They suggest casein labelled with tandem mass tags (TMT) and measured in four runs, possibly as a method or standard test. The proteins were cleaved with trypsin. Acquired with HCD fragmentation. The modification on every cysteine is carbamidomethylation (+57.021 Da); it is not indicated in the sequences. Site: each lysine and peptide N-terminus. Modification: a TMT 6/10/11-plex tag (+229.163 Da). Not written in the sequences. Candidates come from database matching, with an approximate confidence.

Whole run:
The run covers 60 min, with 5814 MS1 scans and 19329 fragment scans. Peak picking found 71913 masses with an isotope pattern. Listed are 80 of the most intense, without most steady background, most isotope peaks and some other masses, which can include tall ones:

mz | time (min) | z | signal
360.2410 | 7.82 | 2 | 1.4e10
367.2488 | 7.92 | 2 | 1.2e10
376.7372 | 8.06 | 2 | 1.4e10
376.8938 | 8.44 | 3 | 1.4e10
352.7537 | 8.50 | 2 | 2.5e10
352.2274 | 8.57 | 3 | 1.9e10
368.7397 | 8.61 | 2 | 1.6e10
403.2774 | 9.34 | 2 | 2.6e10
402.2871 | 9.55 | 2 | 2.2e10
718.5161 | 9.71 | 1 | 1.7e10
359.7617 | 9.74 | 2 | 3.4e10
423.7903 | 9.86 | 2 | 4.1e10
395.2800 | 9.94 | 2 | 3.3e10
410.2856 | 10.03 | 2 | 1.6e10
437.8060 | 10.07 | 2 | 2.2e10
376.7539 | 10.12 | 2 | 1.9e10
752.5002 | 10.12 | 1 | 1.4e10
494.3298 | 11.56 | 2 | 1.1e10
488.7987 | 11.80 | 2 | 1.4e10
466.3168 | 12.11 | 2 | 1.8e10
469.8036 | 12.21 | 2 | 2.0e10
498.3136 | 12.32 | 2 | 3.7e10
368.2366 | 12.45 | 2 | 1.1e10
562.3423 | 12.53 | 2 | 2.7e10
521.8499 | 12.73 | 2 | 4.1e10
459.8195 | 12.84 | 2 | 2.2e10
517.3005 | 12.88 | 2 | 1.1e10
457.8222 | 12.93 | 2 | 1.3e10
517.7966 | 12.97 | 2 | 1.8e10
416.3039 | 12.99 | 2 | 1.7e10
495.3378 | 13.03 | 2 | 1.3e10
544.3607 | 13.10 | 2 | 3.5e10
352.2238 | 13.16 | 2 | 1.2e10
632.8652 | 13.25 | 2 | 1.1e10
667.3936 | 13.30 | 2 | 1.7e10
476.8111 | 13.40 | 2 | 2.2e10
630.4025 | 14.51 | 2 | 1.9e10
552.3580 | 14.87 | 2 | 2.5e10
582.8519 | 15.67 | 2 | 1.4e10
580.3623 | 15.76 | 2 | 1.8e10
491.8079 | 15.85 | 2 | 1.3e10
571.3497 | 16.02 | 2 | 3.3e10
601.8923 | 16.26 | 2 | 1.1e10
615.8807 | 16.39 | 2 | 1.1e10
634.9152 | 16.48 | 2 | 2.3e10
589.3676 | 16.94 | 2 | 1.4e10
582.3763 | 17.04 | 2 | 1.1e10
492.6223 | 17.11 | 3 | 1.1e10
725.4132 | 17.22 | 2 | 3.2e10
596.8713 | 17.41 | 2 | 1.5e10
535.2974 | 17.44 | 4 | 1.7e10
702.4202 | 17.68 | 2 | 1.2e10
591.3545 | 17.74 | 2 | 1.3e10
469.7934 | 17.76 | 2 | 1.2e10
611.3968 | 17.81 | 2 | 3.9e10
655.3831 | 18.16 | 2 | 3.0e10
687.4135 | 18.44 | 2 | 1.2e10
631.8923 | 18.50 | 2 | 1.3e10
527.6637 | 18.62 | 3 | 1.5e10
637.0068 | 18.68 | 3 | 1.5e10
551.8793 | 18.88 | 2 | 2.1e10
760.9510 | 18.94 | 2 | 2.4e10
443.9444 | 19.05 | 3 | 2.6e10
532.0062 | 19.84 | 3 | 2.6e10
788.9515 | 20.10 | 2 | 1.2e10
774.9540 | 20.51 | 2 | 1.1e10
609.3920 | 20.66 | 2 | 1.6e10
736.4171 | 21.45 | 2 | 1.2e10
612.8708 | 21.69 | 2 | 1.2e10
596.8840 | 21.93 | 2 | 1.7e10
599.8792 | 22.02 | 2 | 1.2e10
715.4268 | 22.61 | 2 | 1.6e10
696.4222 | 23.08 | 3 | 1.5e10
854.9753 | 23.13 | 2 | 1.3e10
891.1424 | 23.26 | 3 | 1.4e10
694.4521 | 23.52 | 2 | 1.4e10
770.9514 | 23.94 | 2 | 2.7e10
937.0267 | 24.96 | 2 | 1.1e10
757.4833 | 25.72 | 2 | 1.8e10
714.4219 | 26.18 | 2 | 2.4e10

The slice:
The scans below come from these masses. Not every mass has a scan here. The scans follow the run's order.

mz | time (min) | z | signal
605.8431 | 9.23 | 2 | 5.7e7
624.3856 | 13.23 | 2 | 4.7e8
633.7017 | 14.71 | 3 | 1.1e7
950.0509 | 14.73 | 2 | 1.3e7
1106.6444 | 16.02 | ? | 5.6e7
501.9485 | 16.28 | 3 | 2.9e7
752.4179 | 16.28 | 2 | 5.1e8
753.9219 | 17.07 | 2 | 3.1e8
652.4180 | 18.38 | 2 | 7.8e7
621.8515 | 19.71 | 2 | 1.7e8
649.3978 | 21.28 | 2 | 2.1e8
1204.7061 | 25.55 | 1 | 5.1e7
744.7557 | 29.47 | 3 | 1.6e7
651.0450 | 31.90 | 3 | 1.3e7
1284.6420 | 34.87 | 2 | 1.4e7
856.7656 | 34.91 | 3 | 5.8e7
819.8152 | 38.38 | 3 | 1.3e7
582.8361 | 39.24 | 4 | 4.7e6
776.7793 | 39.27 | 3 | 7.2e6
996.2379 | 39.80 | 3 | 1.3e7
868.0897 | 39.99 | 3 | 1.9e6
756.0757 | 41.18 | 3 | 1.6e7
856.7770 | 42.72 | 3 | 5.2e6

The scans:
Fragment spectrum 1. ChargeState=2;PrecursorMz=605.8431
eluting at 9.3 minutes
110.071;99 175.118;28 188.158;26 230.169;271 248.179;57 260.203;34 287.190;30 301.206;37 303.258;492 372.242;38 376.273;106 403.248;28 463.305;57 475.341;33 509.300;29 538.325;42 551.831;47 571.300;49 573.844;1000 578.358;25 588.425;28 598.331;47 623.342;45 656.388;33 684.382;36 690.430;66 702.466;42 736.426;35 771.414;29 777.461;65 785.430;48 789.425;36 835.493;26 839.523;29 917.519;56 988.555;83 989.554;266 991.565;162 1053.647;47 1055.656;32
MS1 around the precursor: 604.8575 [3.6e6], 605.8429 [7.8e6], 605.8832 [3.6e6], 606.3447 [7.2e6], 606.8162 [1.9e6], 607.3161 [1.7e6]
Peaks accounted for:
- whole tag, 230.169
- b1, 287.190
- y1, 376.273
- y2, 463.305
- b4-64, 571.300
- prec-64^2, 573.844
- b5-64, 684.382
- y4, 690.430
- b6-64, 771.414
- y5, 777.461
Likeliest peptide: GM(+15.99)SNLSK [0.90]
Probable co-eluting peptide: AAHNLVK, charge 2, m/z 605.88; its peaks: b2 372.242, y2 475.341, b3 509.300, y3 588.425, b4 623.342, y4 702.466, b5 736.426, b6 835.493, y5 839.523

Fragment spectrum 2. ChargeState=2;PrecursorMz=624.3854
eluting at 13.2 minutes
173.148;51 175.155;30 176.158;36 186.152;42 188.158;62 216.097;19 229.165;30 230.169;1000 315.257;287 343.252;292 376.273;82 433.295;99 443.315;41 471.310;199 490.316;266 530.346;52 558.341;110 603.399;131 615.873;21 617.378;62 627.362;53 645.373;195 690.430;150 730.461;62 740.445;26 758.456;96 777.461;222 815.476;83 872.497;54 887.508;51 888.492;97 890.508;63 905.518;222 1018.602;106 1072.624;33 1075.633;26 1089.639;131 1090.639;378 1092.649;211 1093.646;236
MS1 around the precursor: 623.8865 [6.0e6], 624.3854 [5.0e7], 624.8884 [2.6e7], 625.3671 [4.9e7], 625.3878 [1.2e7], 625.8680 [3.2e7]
Peaks accounted for:
- QS internal, 216.097
- whole tag, 230.169
- a1, 315.257
- b1, 343.252
- y1, 376.273
- y2, 433.295
- a2, 443.315
- b2, 471.310
- y3, 490.316
- a3, 530.346
- b3, 558.341
- y4, 603.399
- prec-17^2, 615.873
- a4, 617.378
- b4-18, 627.362
- b4, 645.373
- y5, 690.430
- a5, 730.461
- b5-18, 740.445
- b5, 758.456
- y6, 777.461
- b6, 815.476
- b7, 872.497
- y7-18, 887.508
- y7-17, 888.492
- y7, 905.518
Likeliest peptide: IQSSLGGK [0.99]

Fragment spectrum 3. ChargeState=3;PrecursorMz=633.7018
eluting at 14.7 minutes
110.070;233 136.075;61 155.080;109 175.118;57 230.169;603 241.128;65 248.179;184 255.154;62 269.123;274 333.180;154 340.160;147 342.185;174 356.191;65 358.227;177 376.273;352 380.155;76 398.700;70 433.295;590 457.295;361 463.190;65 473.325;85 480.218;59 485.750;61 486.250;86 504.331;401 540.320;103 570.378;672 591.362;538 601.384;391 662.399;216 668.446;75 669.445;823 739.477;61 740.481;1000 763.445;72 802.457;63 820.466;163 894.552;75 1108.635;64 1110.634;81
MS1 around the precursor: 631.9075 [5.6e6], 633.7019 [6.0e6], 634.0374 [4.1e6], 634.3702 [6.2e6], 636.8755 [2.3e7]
Peaks accounted for:
- PG internal, 155.080
- whole tag, 230.169
- PGN internal, 269.123
- APGN internal, 340.160
- b1, 358.227
- y1, 376.273
- y2, 433.295
- b2, 457.295
- y3, 504.331
- b3, 570.378
- y4, 591.362
- y5, 662.399
- b4, 669.445
- b5, 740.481
- y6, 763.445
- y7-18, 802.457
- y7, 820.466
- b7, 894.552
Likeliest peptide: QVLVAPGNAGTASAGK [0.99]

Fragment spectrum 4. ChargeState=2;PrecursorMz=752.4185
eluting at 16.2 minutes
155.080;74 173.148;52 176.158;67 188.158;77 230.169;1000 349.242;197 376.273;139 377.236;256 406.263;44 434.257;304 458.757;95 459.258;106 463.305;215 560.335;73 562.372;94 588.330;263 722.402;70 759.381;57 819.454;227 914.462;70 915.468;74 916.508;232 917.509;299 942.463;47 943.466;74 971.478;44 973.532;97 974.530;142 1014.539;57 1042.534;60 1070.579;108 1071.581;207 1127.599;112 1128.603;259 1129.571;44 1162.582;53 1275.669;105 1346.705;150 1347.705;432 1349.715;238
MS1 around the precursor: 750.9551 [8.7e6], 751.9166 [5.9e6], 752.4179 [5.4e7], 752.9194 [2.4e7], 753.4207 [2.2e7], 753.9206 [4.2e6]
Peaks accounted for:
- whole tag, 230.169
- a1, 349.242
- y1, 376.273
- b1, 377.236
- a2, 406.263
- b2, 434.257
- y6^2, 458.757
- y6^2 isotope, 459.258
- y2, 463.305
- a4, 560.335
- y3, 562.372
- b4, 588.330
- y4, 722.402
- y5, 819.454
- y6, 916.508
- b7, 942.463
- y7, 973.532
- y8, 1070.579
- y9, 1127.599
Likeliest peptide: FGPGPPCVSK [0.99]

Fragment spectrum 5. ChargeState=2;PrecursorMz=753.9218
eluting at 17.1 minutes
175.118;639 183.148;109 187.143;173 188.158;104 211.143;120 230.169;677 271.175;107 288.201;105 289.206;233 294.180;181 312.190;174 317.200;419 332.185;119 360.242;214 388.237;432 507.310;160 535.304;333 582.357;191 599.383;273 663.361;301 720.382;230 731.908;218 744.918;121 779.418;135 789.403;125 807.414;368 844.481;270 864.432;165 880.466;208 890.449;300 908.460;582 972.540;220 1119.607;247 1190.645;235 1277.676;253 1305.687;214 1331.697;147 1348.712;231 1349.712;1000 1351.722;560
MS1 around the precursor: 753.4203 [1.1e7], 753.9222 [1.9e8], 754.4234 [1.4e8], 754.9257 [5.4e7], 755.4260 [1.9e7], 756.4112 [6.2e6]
Peaks accounted for:
- y1, 175.118
- PL-28 internal, 183.148
- PL internal, 211.143
- whole tag, 230.169
- y2-17, 271.175
- y2, 288.201
- a1, 289.206
- TPL-18 internal, 294.180
- TPL internal, 312.190
- b1, 317.200
- a2, 360.242
- b2, 388.237
- a3, 507.310
- b3, 535.304
- y5-17, 582.357
- y5, 599.383
- b4, 663.361
- b5, 720.382
- prec-18^2, 744.918
- a6, 779.418
- b6-18, 789.403
- b6, 807.414
- y8, 844.481
- a7, 880.466
- b7-18, 890.449
- b7, 908.460
- y9, 972.540
- y10, 1119.607
- y11, 1190.645
Likeliest peptide: SAFQGSTPLTIR [0.99]

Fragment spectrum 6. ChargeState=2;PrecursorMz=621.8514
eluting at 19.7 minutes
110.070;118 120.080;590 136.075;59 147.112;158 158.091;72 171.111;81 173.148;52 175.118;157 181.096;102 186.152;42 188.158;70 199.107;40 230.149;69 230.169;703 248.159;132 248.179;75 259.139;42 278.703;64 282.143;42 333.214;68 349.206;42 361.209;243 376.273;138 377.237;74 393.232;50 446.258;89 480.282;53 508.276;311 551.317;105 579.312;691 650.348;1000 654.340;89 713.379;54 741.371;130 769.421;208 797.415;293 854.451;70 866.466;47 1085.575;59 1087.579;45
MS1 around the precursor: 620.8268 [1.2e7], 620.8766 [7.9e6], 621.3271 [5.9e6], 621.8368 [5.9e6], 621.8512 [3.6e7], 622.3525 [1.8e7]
Peaks accounted for:
- immonium F, 120.080
- immonium Y, 136.075
- y1-17, 158.091
- y1, 175.118
- whole tag, 230.169
- y2-17, 259.139
- b1, 377.237
- b3, 654.340
- a4, 713.379
- b4, 741.371
- b5, 854.451
- y7, 866.466
Likeliest peptide: FYNSLLTR [0.99]

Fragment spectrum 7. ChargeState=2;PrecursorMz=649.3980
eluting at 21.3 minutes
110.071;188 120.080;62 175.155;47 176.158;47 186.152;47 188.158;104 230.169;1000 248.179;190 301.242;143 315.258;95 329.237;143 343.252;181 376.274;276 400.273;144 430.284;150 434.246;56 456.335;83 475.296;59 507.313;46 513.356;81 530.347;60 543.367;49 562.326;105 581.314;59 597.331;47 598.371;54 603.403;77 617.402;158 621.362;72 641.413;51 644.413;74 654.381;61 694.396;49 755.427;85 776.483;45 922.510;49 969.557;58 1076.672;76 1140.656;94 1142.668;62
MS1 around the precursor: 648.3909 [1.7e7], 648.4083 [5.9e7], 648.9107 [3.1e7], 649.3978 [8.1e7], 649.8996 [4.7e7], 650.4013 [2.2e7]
Peaks accounted for:
- immonium F, 120.080
- whole tag, 230.169
- a1, 301.242
- b1, 329.237
- y1, 376.274
- b2, 430.284
- y2, 507.313
- b3, 543.367
- b4, 644.413
- y3, 654.381
- y4, 755.427
- y6, 969.557
Likeliest peptide: VTITFMK [0.99]

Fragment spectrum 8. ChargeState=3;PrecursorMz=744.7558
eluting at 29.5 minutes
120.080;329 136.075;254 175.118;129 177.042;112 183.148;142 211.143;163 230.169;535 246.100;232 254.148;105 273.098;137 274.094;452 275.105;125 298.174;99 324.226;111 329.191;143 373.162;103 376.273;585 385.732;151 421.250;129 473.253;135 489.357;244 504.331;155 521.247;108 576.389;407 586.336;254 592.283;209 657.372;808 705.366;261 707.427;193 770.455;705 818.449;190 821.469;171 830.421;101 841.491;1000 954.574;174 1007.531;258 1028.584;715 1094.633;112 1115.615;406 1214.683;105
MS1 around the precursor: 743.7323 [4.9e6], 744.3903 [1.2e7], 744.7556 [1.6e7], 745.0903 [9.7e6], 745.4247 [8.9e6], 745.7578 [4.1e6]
Peaks accounted for:
- whole tag, 230.169
- y1, 376.273
- b2, 473.253
- y2, 489.357
- y3, 576.389
- b3, 586.336
- b4, 657.372
- y4, 707.427
- b5, 770.455
- y5, 821.469
- b6, 841.491
- b7, 954.574
- y7, 1007.531
- b9-18, 1094.633
Likeliest peptide: DQLALAIGTLGENMSLK [0.99]

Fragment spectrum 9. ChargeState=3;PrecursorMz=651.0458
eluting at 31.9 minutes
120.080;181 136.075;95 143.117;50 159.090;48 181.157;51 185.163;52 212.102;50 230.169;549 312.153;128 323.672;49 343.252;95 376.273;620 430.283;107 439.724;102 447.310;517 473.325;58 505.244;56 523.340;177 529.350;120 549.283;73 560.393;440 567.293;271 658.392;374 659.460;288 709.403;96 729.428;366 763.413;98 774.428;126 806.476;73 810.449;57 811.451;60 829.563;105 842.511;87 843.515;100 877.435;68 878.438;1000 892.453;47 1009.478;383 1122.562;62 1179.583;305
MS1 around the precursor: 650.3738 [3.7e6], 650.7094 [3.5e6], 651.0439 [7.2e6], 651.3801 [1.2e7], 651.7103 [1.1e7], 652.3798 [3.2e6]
Peaks accounted for:
- immonium Y, 136.075
- whole tag, 230.169
- PVD internal, 312.153
- y1, 376.273
- y2-17, 430.283
- y2, 447.310
- b3-18, 549.283
- y3, 560.393
- b3, 567.293
- y4, 659.460
- b5, 763.413
- y6, 829.563
- b6, 878.438
- b7, 1009.478
- b8, 1122.562
- b9, 1179.583
Likeliest peptide: YSSPVDMLGIVLAK [0.99]

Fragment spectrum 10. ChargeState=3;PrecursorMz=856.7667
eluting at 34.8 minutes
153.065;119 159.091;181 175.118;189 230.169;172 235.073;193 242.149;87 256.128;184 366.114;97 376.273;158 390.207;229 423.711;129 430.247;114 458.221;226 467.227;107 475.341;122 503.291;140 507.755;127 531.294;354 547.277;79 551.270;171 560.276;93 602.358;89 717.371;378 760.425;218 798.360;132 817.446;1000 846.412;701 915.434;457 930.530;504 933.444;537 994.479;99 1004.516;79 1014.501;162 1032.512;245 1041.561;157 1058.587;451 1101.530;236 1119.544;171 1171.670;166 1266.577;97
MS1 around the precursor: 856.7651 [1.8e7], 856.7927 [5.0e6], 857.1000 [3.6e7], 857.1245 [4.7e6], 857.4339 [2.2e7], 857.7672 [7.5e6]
Peaks accounted for:
- immonium W, 159.091
- y1, 175.118
- whole tag, 230.169
- SM(+15.99) internal, 235.073
- LQ internal, 242.149
- SM(+15.99)M internal, 366.114
- y4, 390.207
- b2, 430.247
- y5, 503.291
- b3, 531.294
- y6, 602.358
- b4, 717.371
- y8, 760.425
- y9, 817.446
- b5, 846.412
- b6-18, 915.434
- y10, 930.530
- b6, 933.444
- a7, 1004.516
- b7-18, 1014.501
- b7, 1032.512
- y11-17, 1041.561
- y11, 1058.587
- b8-18, 1101.530
- b8, 1119.544
- y12, 1171.670
- b9, 1266.577
Likeliest peptide: EATWESVSM(+15.99)MLQLGGTVIGSAR [0.85]; alternatively EATWESVSMM(+15.99)LQLGGTVIGSAR [0.10]

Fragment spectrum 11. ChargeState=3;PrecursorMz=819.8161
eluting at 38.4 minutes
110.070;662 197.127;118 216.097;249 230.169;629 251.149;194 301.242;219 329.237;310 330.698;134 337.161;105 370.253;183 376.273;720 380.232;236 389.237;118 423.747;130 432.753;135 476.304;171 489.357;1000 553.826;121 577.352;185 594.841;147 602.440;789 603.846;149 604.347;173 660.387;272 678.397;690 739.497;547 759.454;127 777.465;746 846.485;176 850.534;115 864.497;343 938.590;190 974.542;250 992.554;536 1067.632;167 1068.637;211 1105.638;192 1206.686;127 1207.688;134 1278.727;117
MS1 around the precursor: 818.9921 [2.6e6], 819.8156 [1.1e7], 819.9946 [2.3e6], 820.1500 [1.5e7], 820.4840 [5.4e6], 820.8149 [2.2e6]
Peaks accounted for:
- immonium H, 110.070
- SQ internal, 216.097
- whole tag, 230.169
- HL internal, 251.149
- a1, 301.242
- b1, 329.237
- AQH internal, 337.161
- y4^2, 370.253
- y1, 376.273
- b2, 476.304
- y2, 489.357
- b3, 577.352
- y3, 602.440
- b4-18, 660.387
- b4, 678.397
- y4, 739.497
- b5-18, 759.454
- b5, 777.465
- b6-18, 846.485
- y5-17, 850.534
- b6, 864.497
- y6, 938.590
- b7-18, 974.542
- b7, 992.554
- y7, 1067.632
- y7 isotope, 1068.637
- b8, 1105.638
- b9, 1206.686
- b9 isotope, 1207.688
Likeliest peptide: VFTTVSQITAIEAQHLLK [0.99]

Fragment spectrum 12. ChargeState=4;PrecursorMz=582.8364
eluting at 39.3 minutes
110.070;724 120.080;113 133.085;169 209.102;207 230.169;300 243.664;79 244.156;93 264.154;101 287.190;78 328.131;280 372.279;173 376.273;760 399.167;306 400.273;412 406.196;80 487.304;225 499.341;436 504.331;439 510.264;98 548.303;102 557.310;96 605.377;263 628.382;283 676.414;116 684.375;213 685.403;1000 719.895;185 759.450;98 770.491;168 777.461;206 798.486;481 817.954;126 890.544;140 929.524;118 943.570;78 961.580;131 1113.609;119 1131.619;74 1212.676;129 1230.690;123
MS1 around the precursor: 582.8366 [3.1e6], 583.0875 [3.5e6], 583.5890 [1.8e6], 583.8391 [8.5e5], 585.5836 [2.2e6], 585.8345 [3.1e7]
Peaks accounted for:
- immonium H, 110.070
- HA internal, 209.102
- whole tag, 230.169
- y2-17^2, 244.156
- b1, 287.190
- a2, 372.279
- y1, 376.273
- b2, 400.273
- y2-17, 487.304
- b3, 499.341
- y2, 504.331
- y3, 605.377
- b4, 628.382
- y4, 676.414
- b11^2, 684.375
- b5, 685.403
- b12^2, 719.895
- y5-18, 759.450
- a6, 770.491
- y5, 777.461
- b6, 798.486
- b14-18^2, 817.954
- y6, 890.544
- b7, 929.524
- y7-18, 943.570
- y7, 961.580
- b9-18, 1113.609
- b9, 1131.619
- b10-18, 1212.676
- b10, 1230.690
Likeliest peptide: GIVEGLMTTVHAITATQK [0.99]

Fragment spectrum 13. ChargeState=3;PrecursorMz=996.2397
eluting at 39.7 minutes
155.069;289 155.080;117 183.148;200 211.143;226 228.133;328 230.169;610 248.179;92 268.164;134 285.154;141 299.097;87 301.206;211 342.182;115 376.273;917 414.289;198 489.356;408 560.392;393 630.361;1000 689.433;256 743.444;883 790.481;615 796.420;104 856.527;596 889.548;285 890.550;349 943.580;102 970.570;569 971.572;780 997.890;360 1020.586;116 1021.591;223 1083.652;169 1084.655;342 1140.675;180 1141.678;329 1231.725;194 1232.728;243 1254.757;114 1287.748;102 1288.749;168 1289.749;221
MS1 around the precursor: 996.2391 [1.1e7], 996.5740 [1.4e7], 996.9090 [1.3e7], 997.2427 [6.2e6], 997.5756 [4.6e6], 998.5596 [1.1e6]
Peaks accounted for: none made
Likeliest peptide: unknown

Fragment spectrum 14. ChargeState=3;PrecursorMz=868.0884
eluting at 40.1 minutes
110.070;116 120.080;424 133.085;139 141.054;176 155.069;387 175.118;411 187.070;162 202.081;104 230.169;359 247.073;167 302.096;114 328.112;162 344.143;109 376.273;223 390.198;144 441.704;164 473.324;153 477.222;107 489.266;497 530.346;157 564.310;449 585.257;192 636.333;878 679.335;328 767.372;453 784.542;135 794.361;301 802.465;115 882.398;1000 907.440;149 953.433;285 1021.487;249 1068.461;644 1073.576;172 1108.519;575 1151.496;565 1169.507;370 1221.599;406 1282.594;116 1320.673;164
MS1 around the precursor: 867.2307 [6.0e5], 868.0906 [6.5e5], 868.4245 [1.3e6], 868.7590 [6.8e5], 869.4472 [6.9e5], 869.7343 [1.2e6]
Peaks accounted for:
- immonium F, 120.080
- y1, 175.118
- DA internal, 187.070
- SN internal, 202.081
- whole tag, 230.169
- MD internal, 247.073
- DAD internal, 302.096
- IDD internal, 344.143
- b1, 390.198
- b2, 489.266
- y4, 564.310
- b3, 636.333
- y5, 679.335
- b4, 767.372
- y6, 794.361
- b5, 882.398
- y7, 907.440
- b6, 953.433
- y8, 1021.487
- b7, 1068.461
- y9, 1108.519
- b8-18, 1151.496
- b8, 1169.507
- y10, 1221.599
- b9, 1282.594
- y11, 1320.673
Likeliest peptide: CVFMDADTLVLSNIDDLFER [0.99]

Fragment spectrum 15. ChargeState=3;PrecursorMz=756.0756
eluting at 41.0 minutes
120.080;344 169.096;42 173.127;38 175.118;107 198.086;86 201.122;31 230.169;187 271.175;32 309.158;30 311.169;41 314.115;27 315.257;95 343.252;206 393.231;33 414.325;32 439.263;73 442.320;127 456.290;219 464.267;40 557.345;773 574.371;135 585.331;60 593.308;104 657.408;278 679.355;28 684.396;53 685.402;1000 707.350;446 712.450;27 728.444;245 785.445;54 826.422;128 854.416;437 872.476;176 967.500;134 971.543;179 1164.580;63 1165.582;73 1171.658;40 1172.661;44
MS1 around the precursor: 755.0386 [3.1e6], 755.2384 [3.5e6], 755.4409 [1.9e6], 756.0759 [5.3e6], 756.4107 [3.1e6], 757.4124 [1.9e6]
Peaks accounted for:
- immonium F, 120.080
- PA internal, 169.096
- SI-28 internal, 173.127
- y1, 175.118
- SI internal, 201.122
- whole tag, 230.169
- y2-17, 271.175
- b1, 393.231
- y4-17, 439.263
- y4, 456.290
- b2, 464.267
- y5, 585.331
- b3, 593.308
- a4, 679.355
- y6, 684.396
- b4, 707.350
- y7, 785.445
- a5, 826.422
- b5, 854.416
- y8, 872.476
- b6, 967.500
- y9, 971.543
- b8-18, 1164.580
- b8-18 isotope, 1165.582
- y11, 1171.658
- y11 isotope, 1172.661
Likeliest peptide: YAENFIQSIVSTVEPALR [0.99]

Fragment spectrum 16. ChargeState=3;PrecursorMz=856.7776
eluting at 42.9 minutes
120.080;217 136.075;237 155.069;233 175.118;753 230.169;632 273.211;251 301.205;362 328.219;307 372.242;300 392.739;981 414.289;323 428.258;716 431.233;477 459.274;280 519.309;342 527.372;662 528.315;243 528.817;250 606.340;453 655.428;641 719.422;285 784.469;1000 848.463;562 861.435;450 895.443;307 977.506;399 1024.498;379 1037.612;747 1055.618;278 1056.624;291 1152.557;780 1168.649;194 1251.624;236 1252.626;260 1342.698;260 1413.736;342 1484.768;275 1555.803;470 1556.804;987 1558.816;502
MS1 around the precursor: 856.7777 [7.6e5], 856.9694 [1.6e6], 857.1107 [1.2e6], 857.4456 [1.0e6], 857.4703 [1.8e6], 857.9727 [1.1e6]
Peaks accounted for:
- immonium Y, 136.075
- y1, 175.118
- whole tag, 230.169
- b2, 414.289
- y4, 431.233
- b3, 527.372
- b4, 655.428
- b5, 784.469
- y8, 861.435
- y9, 1024.498
- b8-18, 1037.612
- b8, 1055.618
- b8 isotope, 1056.624
- y11, 1152.557
- b9-18, 1168.649
- y12, 1251.624
- y12 isotope, 1252.626
Likeliest peptide: LAIQEALSMMVGAYSTLEGAQR [0.98]

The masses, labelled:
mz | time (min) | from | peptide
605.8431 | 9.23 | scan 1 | GM(+15.99)SNLSK
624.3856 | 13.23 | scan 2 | IQSSLGGK
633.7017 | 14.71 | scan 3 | QVLVAPGNAGTASAGK
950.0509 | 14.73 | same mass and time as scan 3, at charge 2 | QVLVAPGNAGTASAGK
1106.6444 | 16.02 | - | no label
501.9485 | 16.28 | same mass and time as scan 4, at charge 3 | FGPGPPCVSK
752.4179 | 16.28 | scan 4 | FGPGPPCVSK
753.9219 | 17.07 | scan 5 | SAFQGSTPLTIR
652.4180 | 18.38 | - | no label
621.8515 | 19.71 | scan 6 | FYNSLLTR
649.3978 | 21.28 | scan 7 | VTITFMK
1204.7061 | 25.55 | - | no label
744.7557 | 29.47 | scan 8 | DQLALAIGTLGENMSLK
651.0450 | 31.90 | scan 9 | YSSPVDMLGIVLAK
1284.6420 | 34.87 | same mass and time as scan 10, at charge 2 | EATWESVSM(+15.99)MLQLGGTVIGSAR (site uncertain)
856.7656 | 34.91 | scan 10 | EATWESVSM(+15.99)MLQLGGTVIGSAR (site uncertain)
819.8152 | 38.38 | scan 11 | VFTTVSQITAIEAQHLLK
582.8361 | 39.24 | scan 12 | GIVEGLMTTVHAITATQK
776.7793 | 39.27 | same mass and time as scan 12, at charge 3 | GIVEGLMTTVHAITATQK
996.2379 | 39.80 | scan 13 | no label
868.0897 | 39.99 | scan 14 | CVFMDADTLVLSNIDDLFER
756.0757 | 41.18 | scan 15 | YAENFIQSIVSTVEPALR
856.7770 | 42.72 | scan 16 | LAIQEALSMMVGAYSTLEGAQR